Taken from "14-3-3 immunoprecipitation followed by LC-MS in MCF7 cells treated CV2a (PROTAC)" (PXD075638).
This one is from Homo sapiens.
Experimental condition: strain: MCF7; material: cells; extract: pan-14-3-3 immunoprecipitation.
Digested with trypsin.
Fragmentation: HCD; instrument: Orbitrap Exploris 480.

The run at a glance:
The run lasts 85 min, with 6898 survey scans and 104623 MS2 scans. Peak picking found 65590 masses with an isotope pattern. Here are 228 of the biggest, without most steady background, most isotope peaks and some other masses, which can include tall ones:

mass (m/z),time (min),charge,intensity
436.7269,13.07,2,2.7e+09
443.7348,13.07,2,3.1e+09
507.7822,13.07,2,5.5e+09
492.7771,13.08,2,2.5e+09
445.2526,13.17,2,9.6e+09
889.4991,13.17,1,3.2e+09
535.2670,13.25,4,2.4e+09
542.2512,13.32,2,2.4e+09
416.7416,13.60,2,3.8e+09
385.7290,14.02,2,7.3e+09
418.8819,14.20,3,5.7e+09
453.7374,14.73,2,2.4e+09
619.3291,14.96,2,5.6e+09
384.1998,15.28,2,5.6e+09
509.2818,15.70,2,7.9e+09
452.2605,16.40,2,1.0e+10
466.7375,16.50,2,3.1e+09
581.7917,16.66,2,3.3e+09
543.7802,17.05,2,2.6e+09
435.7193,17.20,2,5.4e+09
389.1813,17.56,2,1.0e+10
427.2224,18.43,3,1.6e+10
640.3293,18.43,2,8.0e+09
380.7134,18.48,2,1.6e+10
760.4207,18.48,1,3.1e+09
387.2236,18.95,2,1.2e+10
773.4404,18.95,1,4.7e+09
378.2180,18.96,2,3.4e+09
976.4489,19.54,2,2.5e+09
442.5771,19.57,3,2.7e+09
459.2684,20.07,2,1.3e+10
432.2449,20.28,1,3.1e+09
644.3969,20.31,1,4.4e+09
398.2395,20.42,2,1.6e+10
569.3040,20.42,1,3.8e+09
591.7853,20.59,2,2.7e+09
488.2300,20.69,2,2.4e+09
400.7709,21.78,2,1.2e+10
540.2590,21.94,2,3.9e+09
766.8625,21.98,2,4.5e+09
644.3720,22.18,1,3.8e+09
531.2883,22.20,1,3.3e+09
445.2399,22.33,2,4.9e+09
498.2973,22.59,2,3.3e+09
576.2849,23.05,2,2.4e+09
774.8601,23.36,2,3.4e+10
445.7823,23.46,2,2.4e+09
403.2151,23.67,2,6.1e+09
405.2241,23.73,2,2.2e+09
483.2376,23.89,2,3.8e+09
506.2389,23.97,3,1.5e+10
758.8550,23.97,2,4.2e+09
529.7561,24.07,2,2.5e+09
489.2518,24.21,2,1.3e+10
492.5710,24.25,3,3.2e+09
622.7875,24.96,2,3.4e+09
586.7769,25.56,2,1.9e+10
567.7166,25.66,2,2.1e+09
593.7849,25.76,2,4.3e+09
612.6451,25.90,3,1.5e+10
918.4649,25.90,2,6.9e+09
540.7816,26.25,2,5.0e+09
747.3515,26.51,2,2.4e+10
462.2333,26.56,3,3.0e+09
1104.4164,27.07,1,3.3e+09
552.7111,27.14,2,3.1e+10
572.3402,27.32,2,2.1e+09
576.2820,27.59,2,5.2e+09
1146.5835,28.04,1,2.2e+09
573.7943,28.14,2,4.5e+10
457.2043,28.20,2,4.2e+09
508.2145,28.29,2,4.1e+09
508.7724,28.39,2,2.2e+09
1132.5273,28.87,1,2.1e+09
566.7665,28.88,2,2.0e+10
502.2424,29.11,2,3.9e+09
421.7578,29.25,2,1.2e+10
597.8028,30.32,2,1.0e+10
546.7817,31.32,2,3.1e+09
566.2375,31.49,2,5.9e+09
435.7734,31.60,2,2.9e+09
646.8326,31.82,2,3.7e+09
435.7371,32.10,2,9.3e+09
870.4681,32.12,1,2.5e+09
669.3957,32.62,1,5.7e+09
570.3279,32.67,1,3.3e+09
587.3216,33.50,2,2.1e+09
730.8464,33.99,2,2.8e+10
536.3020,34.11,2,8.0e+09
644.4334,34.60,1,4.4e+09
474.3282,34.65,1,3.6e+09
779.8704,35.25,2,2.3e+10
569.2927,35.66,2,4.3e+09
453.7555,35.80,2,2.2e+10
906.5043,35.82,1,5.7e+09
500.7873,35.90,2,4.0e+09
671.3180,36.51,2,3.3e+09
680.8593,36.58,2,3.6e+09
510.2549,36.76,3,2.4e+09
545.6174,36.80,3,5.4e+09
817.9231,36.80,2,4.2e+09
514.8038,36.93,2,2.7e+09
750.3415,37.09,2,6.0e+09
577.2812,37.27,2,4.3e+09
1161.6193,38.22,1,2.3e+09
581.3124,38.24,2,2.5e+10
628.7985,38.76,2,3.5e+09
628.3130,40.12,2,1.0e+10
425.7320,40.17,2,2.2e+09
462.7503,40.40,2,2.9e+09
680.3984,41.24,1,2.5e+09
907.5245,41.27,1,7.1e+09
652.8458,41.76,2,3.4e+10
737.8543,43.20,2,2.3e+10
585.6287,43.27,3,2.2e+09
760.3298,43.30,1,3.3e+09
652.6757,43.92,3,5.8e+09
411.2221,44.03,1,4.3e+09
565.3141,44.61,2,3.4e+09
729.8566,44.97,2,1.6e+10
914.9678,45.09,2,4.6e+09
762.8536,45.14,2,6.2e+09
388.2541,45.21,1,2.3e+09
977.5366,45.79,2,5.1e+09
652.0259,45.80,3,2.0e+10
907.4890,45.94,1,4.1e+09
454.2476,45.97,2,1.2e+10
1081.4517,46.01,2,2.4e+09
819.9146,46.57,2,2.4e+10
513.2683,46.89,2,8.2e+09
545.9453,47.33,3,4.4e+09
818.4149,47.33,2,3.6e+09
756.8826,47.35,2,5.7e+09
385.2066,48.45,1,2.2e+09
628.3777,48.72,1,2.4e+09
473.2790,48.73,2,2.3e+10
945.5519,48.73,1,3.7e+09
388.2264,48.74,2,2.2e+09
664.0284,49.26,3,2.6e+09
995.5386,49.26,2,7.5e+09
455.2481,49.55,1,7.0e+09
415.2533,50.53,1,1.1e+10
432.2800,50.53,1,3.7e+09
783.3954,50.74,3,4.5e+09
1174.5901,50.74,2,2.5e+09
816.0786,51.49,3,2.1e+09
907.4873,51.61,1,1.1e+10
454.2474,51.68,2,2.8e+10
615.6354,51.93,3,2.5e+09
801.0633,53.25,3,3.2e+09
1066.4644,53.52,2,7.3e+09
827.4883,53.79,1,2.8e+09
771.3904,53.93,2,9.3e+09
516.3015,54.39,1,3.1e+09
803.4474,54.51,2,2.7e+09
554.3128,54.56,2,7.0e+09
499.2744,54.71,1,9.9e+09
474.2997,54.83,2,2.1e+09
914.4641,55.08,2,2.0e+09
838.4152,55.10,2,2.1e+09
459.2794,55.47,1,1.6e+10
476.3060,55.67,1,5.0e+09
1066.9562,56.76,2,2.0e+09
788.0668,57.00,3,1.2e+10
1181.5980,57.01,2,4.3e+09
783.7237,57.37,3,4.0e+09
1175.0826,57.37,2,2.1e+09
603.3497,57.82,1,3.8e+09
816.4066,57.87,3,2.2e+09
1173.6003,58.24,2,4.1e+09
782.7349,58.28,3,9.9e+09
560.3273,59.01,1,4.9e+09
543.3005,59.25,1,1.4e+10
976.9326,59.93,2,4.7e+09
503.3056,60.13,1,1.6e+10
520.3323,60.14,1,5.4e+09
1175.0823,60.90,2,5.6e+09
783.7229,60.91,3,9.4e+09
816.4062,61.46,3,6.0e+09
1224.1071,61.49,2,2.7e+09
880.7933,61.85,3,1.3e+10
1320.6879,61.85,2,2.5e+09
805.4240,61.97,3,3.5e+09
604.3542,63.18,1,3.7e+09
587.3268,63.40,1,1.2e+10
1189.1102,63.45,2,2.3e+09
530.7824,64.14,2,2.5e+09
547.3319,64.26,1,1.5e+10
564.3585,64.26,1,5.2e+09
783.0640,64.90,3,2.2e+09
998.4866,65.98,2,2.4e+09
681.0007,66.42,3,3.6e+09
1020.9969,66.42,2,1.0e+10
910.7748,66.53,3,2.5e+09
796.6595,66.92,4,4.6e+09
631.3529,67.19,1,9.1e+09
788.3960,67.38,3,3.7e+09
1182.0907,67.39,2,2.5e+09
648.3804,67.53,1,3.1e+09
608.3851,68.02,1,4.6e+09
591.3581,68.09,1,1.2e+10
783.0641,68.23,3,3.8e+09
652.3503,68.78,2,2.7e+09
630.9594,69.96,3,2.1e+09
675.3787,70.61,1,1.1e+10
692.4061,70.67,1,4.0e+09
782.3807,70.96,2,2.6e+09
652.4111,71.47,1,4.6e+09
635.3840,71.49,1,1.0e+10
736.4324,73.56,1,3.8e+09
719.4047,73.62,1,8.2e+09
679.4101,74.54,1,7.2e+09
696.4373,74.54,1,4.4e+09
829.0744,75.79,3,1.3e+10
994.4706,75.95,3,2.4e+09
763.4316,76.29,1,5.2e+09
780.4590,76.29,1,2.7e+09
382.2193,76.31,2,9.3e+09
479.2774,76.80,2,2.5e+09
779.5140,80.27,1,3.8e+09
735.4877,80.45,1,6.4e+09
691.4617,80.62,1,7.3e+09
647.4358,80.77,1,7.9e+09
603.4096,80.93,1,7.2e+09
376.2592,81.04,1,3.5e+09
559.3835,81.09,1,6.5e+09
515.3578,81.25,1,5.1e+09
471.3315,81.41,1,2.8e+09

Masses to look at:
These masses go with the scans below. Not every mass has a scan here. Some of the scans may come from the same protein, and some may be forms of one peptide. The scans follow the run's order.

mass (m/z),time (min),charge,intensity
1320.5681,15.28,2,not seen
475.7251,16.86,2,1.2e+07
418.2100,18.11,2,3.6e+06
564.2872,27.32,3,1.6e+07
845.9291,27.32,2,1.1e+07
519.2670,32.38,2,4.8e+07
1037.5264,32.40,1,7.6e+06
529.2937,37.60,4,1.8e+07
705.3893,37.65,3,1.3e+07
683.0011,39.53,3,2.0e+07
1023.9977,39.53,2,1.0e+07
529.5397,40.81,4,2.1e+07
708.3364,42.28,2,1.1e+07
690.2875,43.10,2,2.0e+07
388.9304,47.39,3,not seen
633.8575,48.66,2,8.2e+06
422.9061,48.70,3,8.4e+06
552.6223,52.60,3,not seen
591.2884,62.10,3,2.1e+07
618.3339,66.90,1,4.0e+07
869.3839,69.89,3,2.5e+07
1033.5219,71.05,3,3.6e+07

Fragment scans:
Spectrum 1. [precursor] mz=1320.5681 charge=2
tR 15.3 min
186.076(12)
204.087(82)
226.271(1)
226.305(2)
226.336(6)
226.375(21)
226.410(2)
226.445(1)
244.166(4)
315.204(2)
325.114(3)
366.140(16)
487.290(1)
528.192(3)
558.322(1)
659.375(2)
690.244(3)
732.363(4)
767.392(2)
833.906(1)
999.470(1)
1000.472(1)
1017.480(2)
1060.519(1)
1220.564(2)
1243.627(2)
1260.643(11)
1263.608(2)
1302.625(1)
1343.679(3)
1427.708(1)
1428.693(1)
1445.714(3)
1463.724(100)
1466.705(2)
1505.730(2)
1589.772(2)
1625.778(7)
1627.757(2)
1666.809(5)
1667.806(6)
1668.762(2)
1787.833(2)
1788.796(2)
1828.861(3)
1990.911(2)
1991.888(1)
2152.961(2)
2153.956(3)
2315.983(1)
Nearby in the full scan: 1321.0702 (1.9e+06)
ID: SISEN[+1378.4757]ATATAAPK with an M+1 precursor (0.90)
From: SUN domain-containing ossification factor (SUCO, Q9UBS9)
Fragment annotation: 186.076 -> HexNAc-H2O oxonium, 204.087 -> HexNAc oxonium, 244.166 -> y2, 315.204 -> y3, 366.140 -> HexHexNAc oxonium, 487.290 -> y5, 528.192 -> Hex2HexNAc oxonium, 558.322 -> y6, 659.375 -> y7, 732.363 -> Y1²⁺, 833.906 -> Y2²⁺, 999.470 -> b11-H2O, 1000.472 -> b11-NH3, 1017.480 -> b11, 1060.519 -> y11, 1260.643 -> Y0, 1463.724 -> Y1, 1666.809 -> Y2, 1667.806 -> Y2 M+1, 1828.861 -> Y3, 1990.911 -> Y4, 2152.961 -> Y5, 2153.956 -> Y5 M+1

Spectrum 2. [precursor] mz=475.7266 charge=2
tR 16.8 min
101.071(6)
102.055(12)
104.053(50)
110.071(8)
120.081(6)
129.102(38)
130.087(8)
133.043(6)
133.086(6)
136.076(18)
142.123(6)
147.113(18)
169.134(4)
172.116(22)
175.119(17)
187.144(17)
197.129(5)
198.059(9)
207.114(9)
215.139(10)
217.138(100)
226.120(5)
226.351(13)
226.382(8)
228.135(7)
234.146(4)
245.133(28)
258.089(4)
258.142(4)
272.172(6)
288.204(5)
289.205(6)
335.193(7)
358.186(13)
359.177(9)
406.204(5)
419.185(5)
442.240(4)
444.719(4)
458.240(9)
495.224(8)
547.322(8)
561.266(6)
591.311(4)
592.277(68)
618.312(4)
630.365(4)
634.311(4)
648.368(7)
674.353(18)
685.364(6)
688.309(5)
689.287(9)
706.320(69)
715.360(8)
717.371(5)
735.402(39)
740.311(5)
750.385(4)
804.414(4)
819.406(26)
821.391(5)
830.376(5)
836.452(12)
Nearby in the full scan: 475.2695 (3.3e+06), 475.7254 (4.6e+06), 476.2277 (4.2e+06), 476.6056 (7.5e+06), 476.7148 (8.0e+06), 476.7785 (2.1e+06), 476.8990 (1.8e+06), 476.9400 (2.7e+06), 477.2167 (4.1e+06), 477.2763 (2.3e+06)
ID: MLNPC[+57.0215]STK (0.99)
From: SUN domain-containing ossification factor (SUCO, Q9UBS9)
Fragment annotation: 104.053 -> imm M, 129.102 -> y1-H2O, 130.087 -> y1-NH3, 133.043 -> imm C(cam), 147.113 -> y1, 217.138 -> a2, 228.135 -> int. LN, 245.133 -> b2, 258.089 -> int. PC[+57.0215], 335.193 -> y3, 359.177 -> b3, 495.224 -> y4, 592.277 -> y5, 688.309 -> y6-H2O, 689.287 -> y6-NH3, 706.320 -> y6, 819.406 -> y7

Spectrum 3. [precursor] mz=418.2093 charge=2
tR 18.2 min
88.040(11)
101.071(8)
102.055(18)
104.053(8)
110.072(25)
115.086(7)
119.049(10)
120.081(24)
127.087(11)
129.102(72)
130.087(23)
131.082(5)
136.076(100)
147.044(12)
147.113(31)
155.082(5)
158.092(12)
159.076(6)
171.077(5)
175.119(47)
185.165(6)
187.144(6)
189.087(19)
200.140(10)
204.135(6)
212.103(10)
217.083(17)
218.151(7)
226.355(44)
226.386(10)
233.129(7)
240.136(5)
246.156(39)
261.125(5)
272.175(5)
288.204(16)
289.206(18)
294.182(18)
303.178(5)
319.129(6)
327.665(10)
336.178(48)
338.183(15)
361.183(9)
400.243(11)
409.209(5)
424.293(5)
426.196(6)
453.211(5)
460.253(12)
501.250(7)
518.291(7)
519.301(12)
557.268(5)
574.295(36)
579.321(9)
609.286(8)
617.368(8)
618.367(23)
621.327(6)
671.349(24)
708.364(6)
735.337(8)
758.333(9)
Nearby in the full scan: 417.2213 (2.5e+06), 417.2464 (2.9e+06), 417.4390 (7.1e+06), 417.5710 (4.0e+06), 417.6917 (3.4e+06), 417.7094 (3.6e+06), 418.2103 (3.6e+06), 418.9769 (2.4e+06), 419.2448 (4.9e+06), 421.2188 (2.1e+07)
ID: YPNVDAR with an M+1 precursor (0.99)
From: Ceramide glucosyltransferase (UGCG, Q16739)
Fragment annotation: 88.040 -> imm D, 136.076 -> imm Y, 158.092 -> y1-NH3, 175.119 -> y1, 233.129 -> a2, 246.156 -> y2, 261.125 -> b2, 327.665 -> y6-NH3²⁺, 336.178 -> y6²⁺, 361.183 -> y3, 426.196 -> int. PNVD, 460.253 -> y4, 557.268 -> y5-NH3, 574.295 -> y5, 671.349 -> y6

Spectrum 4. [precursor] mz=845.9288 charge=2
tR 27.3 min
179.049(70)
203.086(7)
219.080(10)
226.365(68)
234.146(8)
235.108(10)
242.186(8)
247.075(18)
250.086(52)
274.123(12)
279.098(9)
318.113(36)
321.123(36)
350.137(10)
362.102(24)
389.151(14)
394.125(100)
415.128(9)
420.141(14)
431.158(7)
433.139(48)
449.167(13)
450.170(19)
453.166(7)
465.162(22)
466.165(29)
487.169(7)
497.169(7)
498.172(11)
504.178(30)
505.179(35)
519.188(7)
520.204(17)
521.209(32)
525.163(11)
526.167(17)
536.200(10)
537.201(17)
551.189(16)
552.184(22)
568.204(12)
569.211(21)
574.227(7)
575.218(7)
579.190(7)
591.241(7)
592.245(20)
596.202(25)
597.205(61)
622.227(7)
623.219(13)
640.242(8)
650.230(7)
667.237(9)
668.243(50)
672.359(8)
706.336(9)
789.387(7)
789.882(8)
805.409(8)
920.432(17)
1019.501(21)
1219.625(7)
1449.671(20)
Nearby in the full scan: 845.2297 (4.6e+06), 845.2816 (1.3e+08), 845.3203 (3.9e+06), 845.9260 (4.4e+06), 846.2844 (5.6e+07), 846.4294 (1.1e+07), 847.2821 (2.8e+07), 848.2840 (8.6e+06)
ID: LKDDSIVDVQNTESK (0.90)
From: SUN domain-containing ossification factor (SUCO, Q9UBS9)
Fragment annotation: 234.146 -> y2, 242.186 -> b2, 672.359 -> b6, 706.336 -> y6, 789.387 -> y14²⁺, 789.882 -> y14²⁺ M+1, 805.409 -> y7, 920.432 -> y8, 1019.501 -> y9, 1219.625 -> y11, 1449.671 -> y13

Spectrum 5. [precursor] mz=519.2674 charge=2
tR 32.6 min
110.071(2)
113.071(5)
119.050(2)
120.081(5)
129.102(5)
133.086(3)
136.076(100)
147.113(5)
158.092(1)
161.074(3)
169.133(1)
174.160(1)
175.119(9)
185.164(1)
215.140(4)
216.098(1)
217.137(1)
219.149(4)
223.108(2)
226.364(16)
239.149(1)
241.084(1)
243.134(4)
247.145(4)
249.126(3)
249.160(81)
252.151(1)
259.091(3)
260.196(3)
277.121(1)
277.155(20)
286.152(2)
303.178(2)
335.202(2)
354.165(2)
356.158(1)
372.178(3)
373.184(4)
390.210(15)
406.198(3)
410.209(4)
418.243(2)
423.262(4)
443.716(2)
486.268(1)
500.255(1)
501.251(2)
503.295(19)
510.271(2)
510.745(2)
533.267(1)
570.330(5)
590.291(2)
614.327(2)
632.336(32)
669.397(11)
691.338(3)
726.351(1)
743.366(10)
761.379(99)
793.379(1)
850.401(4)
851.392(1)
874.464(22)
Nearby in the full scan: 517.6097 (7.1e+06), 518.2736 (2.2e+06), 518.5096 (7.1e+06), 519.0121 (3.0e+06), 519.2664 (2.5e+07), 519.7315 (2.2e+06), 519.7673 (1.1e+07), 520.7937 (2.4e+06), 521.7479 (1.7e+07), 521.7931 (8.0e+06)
ID: YLEELSQR (0.99)
From: SUN domain-containing ossification factor (SUCO, Q9UBS9)
Fragment annotation: 136.076 -> imm Y, 158.092 -> y1-NH3, 175.119 -> y1, 215.140 -> int. LE-CO, 216.098 -> int. SQ, 241.084 -> int. EE-H2O, 243.134 -> int. LE, 249.160 -> a2, 252.151 -> y4²⁺, 259.091 -> int. EE, 277.155 -> b2, 286.152 -> y2-NH3, 303.178 -> y2, 354.165 -> int. LEE-H2O, 372.178 -> int. LEE, 373.184 -> y3-NH3, 390.210 -> y3, 406.198 -> b3, 486.268 -> y4-NH3, 503.295 -> y4, 614.327 -> y5-H2O, 632.336 -> y5, 743.366 -> y6-H2O, 761.379 -> y6, 874.464 -> y7

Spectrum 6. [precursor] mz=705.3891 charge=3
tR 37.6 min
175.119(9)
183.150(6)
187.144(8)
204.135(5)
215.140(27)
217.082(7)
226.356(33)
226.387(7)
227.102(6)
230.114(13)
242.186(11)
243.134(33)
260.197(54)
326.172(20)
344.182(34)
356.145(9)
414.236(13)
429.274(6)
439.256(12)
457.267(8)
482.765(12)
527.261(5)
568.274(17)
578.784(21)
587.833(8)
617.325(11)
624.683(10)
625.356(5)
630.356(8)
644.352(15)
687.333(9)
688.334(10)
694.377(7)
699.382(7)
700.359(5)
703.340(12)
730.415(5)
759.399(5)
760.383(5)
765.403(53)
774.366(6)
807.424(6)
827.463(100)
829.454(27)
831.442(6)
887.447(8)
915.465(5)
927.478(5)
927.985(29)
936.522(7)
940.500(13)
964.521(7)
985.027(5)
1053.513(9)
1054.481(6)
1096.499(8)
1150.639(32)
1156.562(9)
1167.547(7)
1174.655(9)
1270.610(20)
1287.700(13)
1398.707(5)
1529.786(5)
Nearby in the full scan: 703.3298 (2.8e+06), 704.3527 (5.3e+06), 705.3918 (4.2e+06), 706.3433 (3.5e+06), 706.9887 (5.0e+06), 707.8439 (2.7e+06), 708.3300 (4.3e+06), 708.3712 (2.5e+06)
ID: IETIKPEEPLHPIANGDIK (0.99)
From: SUN domain-containing ossification factor (SUCO, Q9UBS9)
Fragment annotation: 215.140 -> a2, 227.102 -> int. PE, 242.186 -> y2-H2O, 243.134 -> b2, 260.197 -> y2, 326.172 -> b3-H2O, 344.182 -> b3, 356.145 -> int. PEE, 414.236 -> y8²⁺, 429.274 -> a4, 439.256 -> b4-H2O, 457.267 -> b4, 482.765 -> y9²⁺, 568.274 -> int. PIANGD, 587.833 -> y11²⁺, 617.325 -> y6, 624.683 -> y17³⁺, 644.352 -> b11²⁺, 699.382 -> precursor-H2O³⁺, 703.340 -> int. PEEPLH, 730.415 -> y7, 765.403 -> y14²⁺, 827.463 -> y8, 829.454 -> y15²⁺, 927.985 -> b17²⁺, 936.522 -> y17²⁺, 940.500 -> b8, 964.521 -> y9, 1150.639 -> b10, 1174.655 -> y11, 1287.700 -> b11, 1529.786 -> y14

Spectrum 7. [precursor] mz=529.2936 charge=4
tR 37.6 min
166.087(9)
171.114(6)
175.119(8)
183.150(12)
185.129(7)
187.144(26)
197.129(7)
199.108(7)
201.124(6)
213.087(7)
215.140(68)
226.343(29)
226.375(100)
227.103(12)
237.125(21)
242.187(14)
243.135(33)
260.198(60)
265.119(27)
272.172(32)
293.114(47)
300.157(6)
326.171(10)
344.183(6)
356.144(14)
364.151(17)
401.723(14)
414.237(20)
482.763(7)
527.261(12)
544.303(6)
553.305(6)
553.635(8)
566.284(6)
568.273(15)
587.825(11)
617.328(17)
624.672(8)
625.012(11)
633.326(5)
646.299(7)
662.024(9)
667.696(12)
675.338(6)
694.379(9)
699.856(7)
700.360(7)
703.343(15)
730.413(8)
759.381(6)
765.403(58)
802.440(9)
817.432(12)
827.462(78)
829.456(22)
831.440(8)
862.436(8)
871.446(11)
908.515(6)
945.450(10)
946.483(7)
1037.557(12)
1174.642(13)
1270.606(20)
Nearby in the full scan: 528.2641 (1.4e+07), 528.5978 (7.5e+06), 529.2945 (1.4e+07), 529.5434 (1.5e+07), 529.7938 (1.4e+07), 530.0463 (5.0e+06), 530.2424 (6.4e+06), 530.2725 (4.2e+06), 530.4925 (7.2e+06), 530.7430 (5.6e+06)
The same neutral mass as scan 6, at another charge and at about the same time. Shared peaks include scan 6's y7, y8, y8²⁺, y9²⁺, y11²⁺, y14²⁺, y15²⁺ and y17³⁺.
ID: IETIKPEEPLHPIANGDIK (0.99)
From: SUN domain-containing ossification factor (SUCO, Q9UBS9)
Fragment annotation: 185.129 -> int. IA, 199.108 -> int. PE-CO, 215.140 -> a2, 227.103 -> int. PE, 242.187 -> y2-H2O, 243.135 -> b2, 260.198 -> y2, 300.157 -> y6-H2O²⁺, 326.171 -> b3-H2O, 344.183 -> b3, 356.144 -> int. PEE, 414.237 -> y8²⁺, 482.763 -> y9²⁺, 553.305 -> y15³⁺, 553.635 -> y15³⁺ M+1, 566.284 -> int. PEEPL, 568.273 -> int. PIANGD, 587.825 -> y11²⁺, 617.328 -> y6, 624.672 -> y17³⁺, 625.012 -> y17³⁺ M+1, 667.696 -> y18³⁺, 703.343 -> int. PEEPLH, 730.413 -> y7, 765.403 -> y14²⁺, 827.462 -> y8, 829.456 -> y15²⁺, 1037.557 -> b9

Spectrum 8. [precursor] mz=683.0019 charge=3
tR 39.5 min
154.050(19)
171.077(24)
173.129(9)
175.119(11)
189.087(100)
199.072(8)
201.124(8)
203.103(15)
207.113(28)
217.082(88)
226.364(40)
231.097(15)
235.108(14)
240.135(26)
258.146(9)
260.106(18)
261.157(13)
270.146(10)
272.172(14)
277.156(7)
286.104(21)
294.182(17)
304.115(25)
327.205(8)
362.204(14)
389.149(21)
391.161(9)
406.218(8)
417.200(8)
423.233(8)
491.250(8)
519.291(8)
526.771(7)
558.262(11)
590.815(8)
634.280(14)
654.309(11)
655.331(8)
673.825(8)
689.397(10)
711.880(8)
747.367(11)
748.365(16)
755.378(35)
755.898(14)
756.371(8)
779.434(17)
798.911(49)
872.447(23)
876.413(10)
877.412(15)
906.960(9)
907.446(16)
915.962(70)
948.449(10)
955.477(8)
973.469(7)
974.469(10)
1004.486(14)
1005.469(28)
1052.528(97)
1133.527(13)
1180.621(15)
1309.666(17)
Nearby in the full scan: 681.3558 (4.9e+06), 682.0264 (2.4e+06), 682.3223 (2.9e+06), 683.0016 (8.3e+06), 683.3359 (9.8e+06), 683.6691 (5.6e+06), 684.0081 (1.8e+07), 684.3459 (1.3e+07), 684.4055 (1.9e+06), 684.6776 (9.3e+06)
ID: SESFSSIEKPSITYETNK (0.99)
From: SUN domain-containing ossification factor (SUCO, Q9UBS9)
Fragment annotation: 173.129 -> int. SI-CO, 189.087 -> a2, 199.072 -> b2-H2O, 201.124 -> int. SI, 203.103 -> int. ET-CO, 207.113 -> int. SF-CO, 217.082 -> b2, 231.097 -> int. ET, 235.108 -> int. SF, 240.135 -> int. EK-H2O, 258.146 -> int. EK, 261.157 -> y2, 286.104 -> b3-H2O, 304.115 -> b3, 362.204 -> y3, 417.200 -> int. SSIE, 491.250 -> y4, 526.771 -> y9²⁺, 590.815 -> y10²⁺, 654.309 -> y5, 655.331 -> y11²⁺, 711.880 -> y12²⁺, 798.911 -> y14²⁺, 872.447 -> y15²⁺, 906.960 -> y16-H2O²⁺, 907.446 -> y16-NH3²⁺, 915.962 -> y16²⁺, 955.477 -> y8, 1052.528 -> y9, 1180.621 -> y10, 1309.666 -> y11

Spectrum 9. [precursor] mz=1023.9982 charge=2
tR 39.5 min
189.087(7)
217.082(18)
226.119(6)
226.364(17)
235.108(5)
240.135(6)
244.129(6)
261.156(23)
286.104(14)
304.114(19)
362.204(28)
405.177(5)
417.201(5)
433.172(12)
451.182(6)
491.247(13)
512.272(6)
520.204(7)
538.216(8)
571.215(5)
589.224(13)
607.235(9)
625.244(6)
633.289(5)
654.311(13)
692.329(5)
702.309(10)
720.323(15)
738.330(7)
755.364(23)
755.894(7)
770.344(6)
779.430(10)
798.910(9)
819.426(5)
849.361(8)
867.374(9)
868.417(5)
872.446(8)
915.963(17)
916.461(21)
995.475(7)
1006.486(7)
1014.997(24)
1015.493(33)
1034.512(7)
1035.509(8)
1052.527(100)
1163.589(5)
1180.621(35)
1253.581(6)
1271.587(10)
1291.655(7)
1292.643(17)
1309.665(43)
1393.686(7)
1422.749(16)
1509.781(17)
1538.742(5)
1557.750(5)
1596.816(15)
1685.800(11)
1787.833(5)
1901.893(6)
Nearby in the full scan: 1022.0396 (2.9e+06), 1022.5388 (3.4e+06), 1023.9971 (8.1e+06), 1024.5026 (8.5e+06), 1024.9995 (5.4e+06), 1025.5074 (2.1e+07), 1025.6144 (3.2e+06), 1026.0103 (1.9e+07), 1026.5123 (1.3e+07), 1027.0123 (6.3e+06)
The same neutral mass as scan 8, in a different charge state and at about the same time. The peaks in common include scan 8's y4, y5, y9, y10, y11, y14²⁺, y15²⁺ and y16²⁺.
ID: SESFSSIEKPSITYETNK (0.99)
From: SUN domain-containing ossification factor (SUCO, Q9UBS9)
Fragment annotation: 189.087 -> a2, 217.082 -> b2, 235.108 -> int. SF, 244.129 -> y2-NH3, 261.156 -> y2, 286.104 -> b3-H2O, 304.114 -> b3, 362.204 -> y3, 417.201 -> int. SSIE, 433.172 -> b4-H2O, 451.182 -> b4, 491.247 -> y4, 520.204 -> b5-H2O, 538.216 -> b5, 607.235 -> b6-H2O, 625.244 -> b6, 654.311 -> y5, 720.323 -> b7-H2O, 738.330 -> b7, 755.364 -> y6, 798.910 -> y14²⁺, 849.361 -> b8-H2O, 867.374 -> b8, 872.446 -> y15²⁺, 915.963 -> y16²⁺, 916.461 -> y16²⁺ M+1, 995.475 -> b9, 1014.997 -> precursor-H2O²⁺, 1015.493 -> precursor-NH3²⁺, 1034.512 -> y9-H2O, 1035.509 -> y9-NH3, 1052.527 -> y9, 1163.589 -> y10-NH3, 1180.621 -> y10, 1291.655 -> y11-H2O, 1292.643 -> b12, 1309.665 -> y11, 1393.686 -> b13, 1422.749 -> y12, 1509.781 -> y13, 1538.742 -> b14-H2O, 1596.816 -> y14, 1685.800 -> b15

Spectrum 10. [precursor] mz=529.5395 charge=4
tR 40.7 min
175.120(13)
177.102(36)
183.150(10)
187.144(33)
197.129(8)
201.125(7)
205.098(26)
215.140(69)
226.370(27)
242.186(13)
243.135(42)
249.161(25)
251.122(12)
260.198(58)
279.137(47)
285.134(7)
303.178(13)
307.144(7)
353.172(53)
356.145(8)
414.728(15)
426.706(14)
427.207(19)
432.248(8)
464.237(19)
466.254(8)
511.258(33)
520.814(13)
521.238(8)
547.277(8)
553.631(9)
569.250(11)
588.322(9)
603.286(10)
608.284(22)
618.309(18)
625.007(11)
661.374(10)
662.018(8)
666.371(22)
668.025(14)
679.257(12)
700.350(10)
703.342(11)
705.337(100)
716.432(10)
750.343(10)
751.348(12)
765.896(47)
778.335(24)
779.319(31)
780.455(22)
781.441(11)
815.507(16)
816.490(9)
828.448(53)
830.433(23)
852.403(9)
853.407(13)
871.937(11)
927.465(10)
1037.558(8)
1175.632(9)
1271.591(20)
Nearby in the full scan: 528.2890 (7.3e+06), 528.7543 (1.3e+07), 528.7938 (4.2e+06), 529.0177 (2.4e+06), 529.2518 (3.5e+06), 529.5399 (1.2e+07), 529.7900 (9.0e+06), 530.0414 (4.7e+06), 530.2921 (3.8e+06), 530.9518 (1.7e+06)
Relative to scan 6, the neutral mass is about 0.98 Da heavier. Shared peaks include that scan's b2 and y2. Shifted by that mass, divided by the ion's charge: scan 6's y6 to 618.309, y8 to 828.448, y8²⁺ to 414.728, y11 to 1175.632, y11²⁺ to 588.322.
ID: IETIKPEEPLHPIAN[+0.9840]GDIK (0.98)
From: SUN domain-containing ossification factor (SUCO, Q9UBS9)
Fragment annotation: 215.140 -> a2, 242.186 -> y2-H2O, 243.135 -> b2, 260.198 -> y2, 356.145 -> int. PEE, 414.728 -> y8²⁺, 432.248 -> y4, 547.277 -> y5, 553.631 -> y15³⁺, 588.322 -> y11²⁺, 618.309 -> y6, 625.007 -> y17³⁺, 668.025 -> y18³⁺, 703.342 -> int. PEEPLH, 765.896 -> y14²⁺, 828.448 -> y8, 1037.558 -> b9, 1175.632 -> y11

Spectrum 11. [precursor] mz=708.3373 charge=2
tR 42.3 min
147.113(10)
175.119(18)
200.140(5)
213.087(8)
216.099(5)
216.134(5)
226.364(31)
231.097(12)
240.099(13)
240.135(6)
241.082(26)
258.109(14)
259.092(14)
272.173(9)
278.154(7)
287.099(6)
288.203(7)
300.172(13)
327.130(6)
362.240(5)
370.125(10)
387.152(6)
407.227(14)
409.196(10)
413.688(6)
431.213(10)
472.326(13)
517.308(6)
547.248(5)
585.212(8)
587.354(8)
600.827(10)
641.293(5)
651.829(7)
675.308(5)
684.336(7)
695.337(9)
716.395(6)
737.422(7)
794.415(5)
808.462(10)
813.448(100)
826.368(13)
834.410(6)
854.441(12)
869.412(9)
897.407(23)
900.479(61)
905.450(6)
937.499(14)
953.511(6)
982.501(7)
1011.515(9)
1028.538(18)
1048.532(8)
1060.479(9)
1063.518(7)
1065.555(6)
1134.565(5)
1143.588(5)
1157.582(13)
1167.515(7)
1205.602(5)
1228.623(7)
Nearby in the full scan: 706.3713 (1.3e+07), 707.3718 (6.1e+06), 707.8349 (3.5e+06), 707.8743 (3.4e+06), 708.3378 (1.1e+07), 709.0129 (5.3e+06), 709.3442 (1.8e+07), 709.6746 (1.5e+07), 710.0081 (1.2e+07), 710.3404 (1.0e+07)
ID: EEEQSPEDALLR (0.99)
From: SUN domain-containing ossification factor (SUCO, Q9UBS9)
Fragment annotation: 175.119 -> y1, 216.099 -> int. QS, 231.097 -> a2, 240.099 -> int. EQ-H2O, 241.082 -> b2-H2O, 258.109 -> int. EQ, 259.092 -> b2, 288.203 -> y2, 370.125 -> b3-H2O, 387.152 -> int. EEQ, 407.227 -> y7²⁺, 472.326 -> y4, 585.212 -> b5-H2O, 587.354 -> y5, 716.395 -> y6, 813.448 -> y7, 900.479 -> y8, 1011.515 -> y9-NH3, 1028.538 -> y9, 1157.582 -> y10

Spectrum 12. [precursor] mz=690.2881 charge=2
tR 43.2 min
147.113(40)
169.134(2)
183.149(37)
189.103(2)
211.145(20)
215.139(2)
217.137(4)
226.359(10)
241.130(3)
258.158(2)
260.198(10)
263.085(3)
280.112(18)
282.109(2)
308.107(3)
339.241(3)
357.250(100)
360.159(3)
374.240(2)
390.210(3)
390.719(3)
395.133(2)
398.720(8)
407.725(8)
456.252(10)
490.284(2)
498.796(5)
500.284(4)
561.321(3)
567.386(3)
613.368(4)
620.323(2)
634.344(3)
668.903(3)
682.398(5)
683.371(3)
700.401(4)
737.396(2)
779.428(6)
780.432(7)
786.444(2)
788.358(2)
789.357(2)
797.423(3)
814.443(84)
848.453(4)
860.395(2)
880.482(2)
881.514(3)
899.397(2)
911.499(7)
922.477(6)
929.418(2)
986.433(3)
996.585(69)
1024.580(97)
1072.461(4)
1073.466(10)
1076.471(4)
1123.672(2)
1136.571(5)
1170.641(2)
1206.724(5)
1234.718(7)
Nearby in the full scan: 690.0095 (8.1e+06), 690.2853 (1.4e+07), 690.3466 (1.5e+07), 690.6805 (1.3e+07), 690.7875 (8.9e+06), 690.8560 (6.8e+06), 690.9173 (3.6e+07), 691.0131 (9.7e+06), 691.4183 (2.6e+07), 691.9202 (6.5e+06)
ID: C[+57.0215]FSSYDDMNLK (0.90)
From: SUN domain-containing ossification factor (SUCO, Q9UBS9)
Fragment annotation: 147.113 -> y1, 260.198 -> y2, 280.112 -> a2, 308.107 -> b2, 374.240 -> y3, 1072.461 -> y9

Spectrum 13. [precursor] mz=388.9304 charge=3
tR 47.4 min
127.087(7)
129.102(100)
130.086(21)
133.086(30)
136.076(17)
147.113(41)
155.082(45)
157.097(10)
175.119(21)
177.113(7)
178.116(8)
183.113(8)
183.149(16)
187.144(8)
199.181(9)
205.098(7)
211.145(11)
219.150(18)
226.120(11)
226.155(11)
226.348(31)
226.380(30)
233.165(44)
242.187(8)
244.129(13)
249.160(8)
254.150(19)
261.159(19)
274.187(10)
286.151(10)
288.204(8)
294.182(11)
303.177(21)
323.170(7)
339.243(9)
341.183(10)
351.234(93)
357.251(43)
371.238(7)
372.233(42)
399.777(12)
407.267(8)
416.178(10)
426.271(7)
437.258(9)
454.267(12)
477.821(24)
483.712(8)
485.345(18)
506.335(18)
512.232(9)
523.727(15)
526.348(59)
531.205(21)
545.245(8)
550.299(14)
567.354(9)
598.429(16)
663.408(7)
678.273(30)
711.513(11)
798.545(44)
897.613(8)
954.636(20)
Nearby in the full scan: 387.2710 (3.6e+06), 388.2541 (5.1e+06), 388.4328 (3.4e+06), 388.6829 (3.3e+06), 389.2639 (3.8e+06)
ID: LPGVSLLKPLK (0.99)
From: Ceramide glucosyltransferase (UGCG, Q16739)
Fragment annotation: 129.102 -> y1-H2O, 130.086 -> y1-NH3, 147.113 -> y1, 183.149 -> a2, 211.145 -> b2, 226.120 -> int. GVS-H2O, 242.187 -> y2-H2O, 244.129 -> int. GVS, 254.150 -> int. PGV, 341.183 -> int. PGVS, 351.234 -> y10³⁺, 357.251 -> y3, 399.777 -> y7²⁺, 426.271 -> a5, 454.267 -> b5, 477.821 -> y9²⁺, 485.345 -> y4, 526.348 -> y10²⁺, 567.354 -> b6, 598.429 -> y5, 711.513 -> y6, 798.545 -> y7, 897.613 -> y8, 954.636 -> y9

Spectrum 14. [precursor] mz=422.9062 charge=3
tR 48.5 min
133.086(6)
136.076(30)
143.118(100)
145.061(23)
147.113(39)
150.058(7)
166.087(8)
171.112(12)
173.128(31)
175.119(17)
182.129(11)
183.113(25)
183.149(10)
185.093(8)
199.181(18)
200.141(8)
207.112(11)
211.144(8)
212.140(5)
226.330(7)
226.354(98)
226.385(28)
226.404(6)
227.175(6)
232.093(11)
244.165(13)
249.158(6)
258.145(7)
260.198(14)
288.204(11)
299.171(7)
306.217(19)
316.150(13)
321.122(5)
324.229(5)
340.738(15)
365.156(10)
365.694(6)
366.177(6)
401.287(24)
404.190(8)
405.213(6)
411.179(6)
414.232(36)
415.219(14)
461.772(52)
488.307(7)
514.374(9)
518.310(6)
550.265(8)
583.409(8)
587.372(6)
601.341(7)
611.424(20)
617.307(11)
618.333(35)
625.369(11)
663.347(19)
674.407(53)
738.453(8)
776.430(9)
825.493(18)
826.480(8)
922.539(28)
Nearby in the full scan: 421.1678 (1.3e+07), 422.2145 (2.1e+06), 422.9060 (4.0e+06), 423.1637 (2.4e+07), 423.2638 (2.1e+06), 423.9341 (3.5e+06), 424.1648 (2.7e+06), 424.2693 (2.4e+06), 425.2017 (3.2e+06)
ID: SGSLPSLHDIIK (0.99)
From: SUN domain-containing ossification factor (SUCO, Q9UBS9)
Fragment annotation: 145.061 -> b2, 147.113 -> y1, 232.093 -> b3, 260.198 -> y2, 461.772 -> y8²⁺, 488.307 -> y4, 518.310 -> y9²⁺, 625.369 -> y5, 738.453 -> y6, 825.493 -> y7, 922.539 -> y8

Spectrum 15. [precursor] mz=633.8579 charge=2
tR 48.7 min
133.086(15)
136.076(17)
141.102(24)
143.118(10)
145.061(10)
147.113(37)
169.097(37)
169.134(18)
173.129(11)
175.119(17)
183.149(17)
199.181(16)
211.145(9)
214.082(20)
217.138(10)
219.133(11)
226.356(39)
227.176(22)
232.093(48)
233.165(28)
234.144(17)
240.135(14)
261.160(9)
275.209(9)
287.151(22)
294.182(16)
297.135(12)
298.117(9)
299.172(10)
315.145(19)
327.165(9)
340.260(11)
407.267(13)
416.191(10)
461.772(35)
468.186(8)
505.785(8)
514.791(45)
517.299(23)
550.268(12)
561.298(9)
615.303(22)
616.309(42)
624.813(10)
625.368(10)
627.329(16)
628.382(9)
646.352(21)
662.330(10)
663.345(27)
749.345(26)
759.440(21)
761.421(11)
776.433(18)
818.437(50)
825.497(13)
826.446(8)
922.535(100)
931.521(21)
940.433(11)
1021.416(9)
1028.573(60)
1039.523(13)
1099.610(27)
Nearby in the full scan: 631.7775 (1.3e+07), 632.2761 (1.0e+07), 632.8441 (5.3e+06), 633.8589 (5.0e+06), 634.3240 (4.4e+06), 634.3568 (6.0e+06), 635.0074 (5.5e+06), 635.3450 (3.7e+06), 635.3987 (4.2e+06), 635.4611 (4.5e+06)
The same neutral mass as scan 14, at another charge and at about the same time. Shared peaks include that scan's b2, b3, y1, y5, y8 and y8²⁺.
ID: SGSLPSLHDIIK (0.99)
From: SUN domain-containing ossification factor (SUCO, Q9UBS9)
Fragment annotation: 145.061 -> b2, 147.113 -> y1, 214.082 -> b3-H2O, 232.093 -> b3, 327.165 -> b4-H2O, 461.772 -> y8²⁺, 625.368 -> y5, 663.345 -> int. PSLHDI, 922.535 -> y8
Probable co-eluting peptide: APAPLGTVADSLR (2+), giving 169.097 -> b2, 175.119 -> y1, 240.135 -> b3, 561.298 -> y5, 761.421 -> y7, 818.437 -> y8, 931.521 -> y9, 1028.573 -> y10, 1099.610 -> y11

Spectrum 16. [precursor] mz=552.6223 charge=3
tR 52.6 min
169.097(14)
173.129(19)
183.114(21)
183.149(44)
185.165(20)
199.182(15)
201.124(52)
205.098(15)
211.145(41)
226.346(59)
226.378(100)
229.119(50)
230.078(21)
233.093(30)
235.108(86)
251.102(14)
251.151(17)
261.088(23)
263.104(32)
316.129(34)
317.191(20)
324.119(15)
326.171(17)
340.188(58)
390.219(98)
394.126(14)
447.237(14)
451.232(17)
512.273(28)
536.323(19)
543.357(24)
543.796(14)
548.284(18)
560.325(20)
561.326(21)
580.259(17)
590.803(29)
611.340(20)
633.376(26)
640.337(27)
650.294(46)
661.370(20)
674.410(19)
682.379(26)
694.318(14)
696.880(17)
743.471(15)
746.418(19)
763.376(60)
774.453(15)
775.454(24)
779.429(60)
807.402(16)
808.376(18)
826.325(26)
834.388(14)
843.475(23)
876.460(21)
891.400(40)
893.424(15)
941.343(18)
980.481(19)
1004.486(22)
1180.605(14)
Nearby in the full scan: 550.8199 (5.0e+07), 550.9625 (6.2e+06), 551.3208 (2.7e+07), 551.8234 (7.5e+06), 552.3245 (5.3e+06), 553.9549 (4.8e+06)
ID: DFLVSISDRYPTNK with an M+1 precursor (0.65)
From: SUN domain-containing ossification factor (SUCO, Q9UBS9), if the peptide is right
Fragment annotation: 235.108 -> a2, 263.104 -> b2, 590.803 -> y10²⁺, 640.337 -> y11²⁺, 696.880 -> y12²⁺, 980.481 -> y8, 1180.605 -> y10

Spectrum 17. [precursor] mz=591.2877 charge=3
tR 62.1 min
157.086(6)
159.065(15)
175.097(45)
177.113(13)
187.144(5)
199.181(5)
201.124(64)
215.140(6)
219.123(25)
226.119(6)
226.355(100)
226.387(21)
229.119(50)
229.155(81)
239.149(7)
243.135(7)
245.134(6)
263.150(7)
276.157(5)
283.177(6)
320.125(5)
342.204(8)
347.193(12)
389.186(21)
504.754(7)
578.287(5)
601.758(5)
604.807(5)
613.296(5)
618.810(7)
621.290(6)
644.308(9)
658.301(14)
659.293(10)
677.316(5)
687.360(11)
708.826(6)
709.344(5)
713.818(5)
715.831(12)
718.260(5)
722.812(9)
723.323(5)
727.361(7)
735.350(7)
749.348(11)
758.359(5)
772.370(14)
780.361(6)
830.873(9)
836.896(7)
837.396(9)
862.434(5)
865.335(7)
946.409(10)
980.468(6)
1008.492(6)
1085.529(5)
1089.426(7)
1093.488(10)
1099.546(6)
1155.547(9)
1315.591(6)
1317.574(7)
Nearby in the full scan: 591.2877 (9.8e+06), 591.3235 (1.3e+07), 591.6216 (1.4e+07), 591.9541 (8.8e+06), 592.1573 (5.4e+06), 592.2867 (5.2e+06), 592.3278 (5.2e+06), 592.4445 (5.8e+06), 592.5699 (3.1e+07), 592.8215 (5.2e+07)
ID: VELLSHFGSEHFC[+57.0215]PL (0.99)
From: SUN domain-containing ossification factor (SUCO, Q9UBS9)
Fragment annotation: 201.124 -> a2, 229.119 -> b2, 229.155 -> y2, 342.204 -> b3, 389.186 -> y3, 618.810 -> b11²⁺, 659.293 -> y11²⁺, 715.831 -> y12²⁺, 772.370 -> y13²⁺, 836.896 -> y14²⁺, 837.396 -> y14²⁺ M+1, 946.409 -> y8, 1093.488 -> y9, 1099.546 -> b10, 1317.574 -> y11

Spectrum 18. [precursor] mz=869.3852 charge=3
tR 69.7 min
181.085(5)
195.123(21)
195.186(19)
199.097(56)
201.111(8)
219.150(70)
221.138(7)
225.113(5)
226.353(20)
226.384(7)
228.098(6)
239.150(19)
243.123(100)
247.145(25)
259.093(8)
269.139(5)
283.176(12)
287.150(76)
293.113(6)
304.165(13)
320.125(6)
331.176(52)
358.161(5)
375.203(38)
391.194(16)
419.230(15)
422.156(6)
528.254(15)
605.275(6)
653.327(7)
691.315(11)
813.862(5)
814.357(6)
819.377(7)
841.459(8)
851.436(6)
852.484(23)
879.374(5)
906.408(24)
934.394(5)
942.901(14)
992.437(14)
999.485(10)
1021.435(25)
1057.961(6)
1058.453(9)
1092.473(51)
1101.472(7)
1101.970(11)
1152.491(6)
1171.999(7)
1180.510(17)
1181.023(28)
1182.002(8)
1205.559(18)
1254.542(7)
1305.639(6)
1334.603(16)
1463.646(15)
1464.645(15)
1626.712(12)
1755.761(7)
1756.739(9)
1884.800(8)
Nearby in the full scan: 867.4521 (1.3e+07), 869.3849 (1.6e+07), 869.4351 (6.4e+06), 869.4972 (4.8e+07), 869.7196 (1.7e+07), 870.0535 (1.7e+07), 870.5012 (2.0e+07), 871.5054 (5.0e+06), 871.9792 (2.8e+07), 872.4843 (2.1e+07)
ID: VFGTSMVEEYEEIADSQYHSER (0.99)
From: SUN domain-containing ossification factor (SUCO, Q9UBS9)
Fragment annotation: 219.150 -> a2, 247.145 -> b2, 304.165 -> b3, 358.161 -> int. VEE, 391.194 -> y3, 422.156 -> int. EEY, 528.254 -> y4, 605.275 -> b6-H2O, 691.315 -> y5, 813.862 -> y13²⁺, 814.357 -> y13²⁺ M+1, 819.377 -> y6, 906.408 -> y7, 934.394 -> y15-NH3²⁺, 942.901 -> y15²⁺, 992.437 -> y16²⁺, 1021.435 -> y8, 1057.961 -> y17²⁺, 1092.473 -> y9, 1101.472 -> y18²⁺, 1101.970 -> y18²⁺ M+1, 1171.999 -> y20-NH3²⁺, 1180.510 -> y20²⁺, 1205.559 -> y10, 1254.542 -> b11-H2O, 1334.603 -> y11, 1463.646 -> y12, 1464.645 -> y12 M+1, 1626.712 -> y13, 1755.761 -> y14, 1884.800 -> y15

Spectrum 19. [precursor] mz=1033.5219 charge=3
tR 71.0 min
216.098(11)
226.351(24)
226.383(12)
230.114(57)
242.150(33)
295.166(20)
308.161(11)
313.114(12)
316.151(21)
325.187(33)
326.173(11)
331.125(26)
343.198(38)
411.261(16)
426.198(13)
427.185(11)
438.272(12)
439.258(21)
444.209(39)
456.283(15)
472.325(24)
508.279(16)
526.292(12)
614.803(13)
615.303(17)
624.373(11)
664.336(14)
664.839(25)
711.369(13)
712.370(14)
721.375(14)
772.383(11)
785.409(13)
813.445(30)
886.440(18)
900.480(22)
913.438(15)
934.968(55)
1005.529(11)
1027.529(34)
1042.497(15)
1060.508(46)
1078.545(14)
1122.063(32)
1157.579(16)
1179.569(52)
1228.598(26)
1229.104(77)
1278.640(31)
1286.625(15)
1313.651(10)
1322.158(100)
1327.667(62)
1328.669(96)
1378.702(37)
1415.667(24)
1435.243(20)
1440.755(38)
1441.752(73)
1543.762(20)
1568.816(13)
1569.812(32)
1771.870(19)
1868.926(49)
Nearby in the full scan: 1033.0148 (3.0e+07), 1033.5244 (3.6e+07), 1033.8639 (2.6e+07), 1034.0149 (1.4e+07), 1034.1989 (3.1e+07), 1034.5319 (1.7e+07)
Compared with scan 11, the neutral mass is about 1682.88 Da heavier. Shared peaks include scan 11's y4, y7, y8 and y10.
ID: QTLISVVDSSSLPEVKEEEQSPEDALLR (0.90)
From: SUN domain-containing ossification factor (SUCO, Q9UBS9)
Fragment annotation: 216.098 -> int. QS, 230.114 -> b2, 325.187 -> b3-H2O, 326.173 -> b3-NH3, 343.198 -> b3, 438.272 -> b4-H2O, 439.258 -> b4-NH3, 456.283 -> b4, 472.325 -> y4, 526.292 -> b5-NH3, 624.373 -> b6-H2O, 772.383 -> y13²⁺, 813.445 -> y7, 886.440 -> y15²⁺, 900.480 -> y8, 934.968 -> y16²⁺, 1027.529 -> precursor-H2O³⁺, 1078.545 -> y19²⁺, 1122.063 -> y20²⁺, 1157.579 -> y10, 1179.569 -> y21²⁺, 1229.104 -> y22²⁺, 1278.640 -> y23²⁺, 1286.625 -> y11, 1313.651 -> y24-NH3²⁺, 1322.158 -> y24²⁺, 1378.702 -> y25²⁺, 1415.667 -> y12, 1435.243 -> y26²⁺, 1543.762 -> y13, 1771.870 -> y15, 1868.926 -> y16

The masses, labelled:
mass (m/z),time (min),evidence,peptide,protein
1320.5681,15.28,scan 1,SISEN[+1378.4757]ATATAAPK with an M+1 precursor,SUCO
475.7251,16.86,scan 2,MLNPC[+57.0215]STK,SUCO
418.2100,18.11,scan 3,YPNVDAR with an M+1 precursor,UGCG
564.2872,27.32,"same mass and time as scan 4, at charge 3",LKDDSIVDVQNTESK,SUCO
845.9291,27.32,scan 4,LKDDSIVDVQNTESK,SUCO
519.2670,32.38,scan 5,YLEELSQR,SUCO
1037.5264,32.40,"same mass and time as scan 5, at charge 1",YLEELSQR,SUCO
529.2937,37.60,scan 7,IETIKPEEPLHPIANGDIK,SUCO
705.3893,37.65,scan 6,IETIKPEEPLHPIANGDIK,SUCO
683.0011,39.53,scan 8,SESFSSIEKPSITYETNK,SUCO
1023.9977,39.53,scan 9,SESFSSIEKPSITYETNK,SUCO
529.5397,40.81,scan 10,IETIKPEEPLHPIAN[+0.9840]GDIK,SUCO
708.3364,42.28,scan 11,EEEQSPEDALLR,SUCO
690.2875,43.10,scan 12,C[+57.0215]FSSYDDMNLK,SUCO
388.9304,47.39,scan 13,LPGVSLLKPLK,UGCG
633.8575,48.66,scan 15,SGSLPSLHDIIK,SUCO
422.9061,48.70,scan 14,SGSLPSLHDIIK,SUCO
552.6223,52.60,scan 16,DFLVSISDRYPTNK with an M+1 precursor (uncertain),"SUCO, if the peptide is right"
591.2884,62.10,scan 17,VELLSHFGSEHFC[+57.0215]PL,SUCO
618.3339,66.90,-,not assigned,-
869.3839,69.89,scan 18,VFGTSMVEEYEEIADSQYHSER,SUCO
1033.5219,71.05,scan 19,QTLISVVDSSSLPEVKEEEQSPEDALLR,SUCO

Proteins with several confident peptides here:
- Scans 1, 2, 4, 5, 6, 7, 8, 9, 10, 11, 12, 14, 15, 17, 18 and 19: 12 peptides of SUN domain-containing ossification factor (SUCO, Q9UBS9). These scans cover residues 87-101, 341-348, 429-443, 448-469, 526-538, 781-798, 851-878, 935-942, 1059-1069, 1118-1136 and 1224-1235 of its 1254 residues. Scan 16 may belong here too.
- Scans 3 and 13: 2 peptides of Ceramide glucosyltransferase (UGCG, Q16739). These scans cover residues 50-60 and 105-111 of its 394 residues.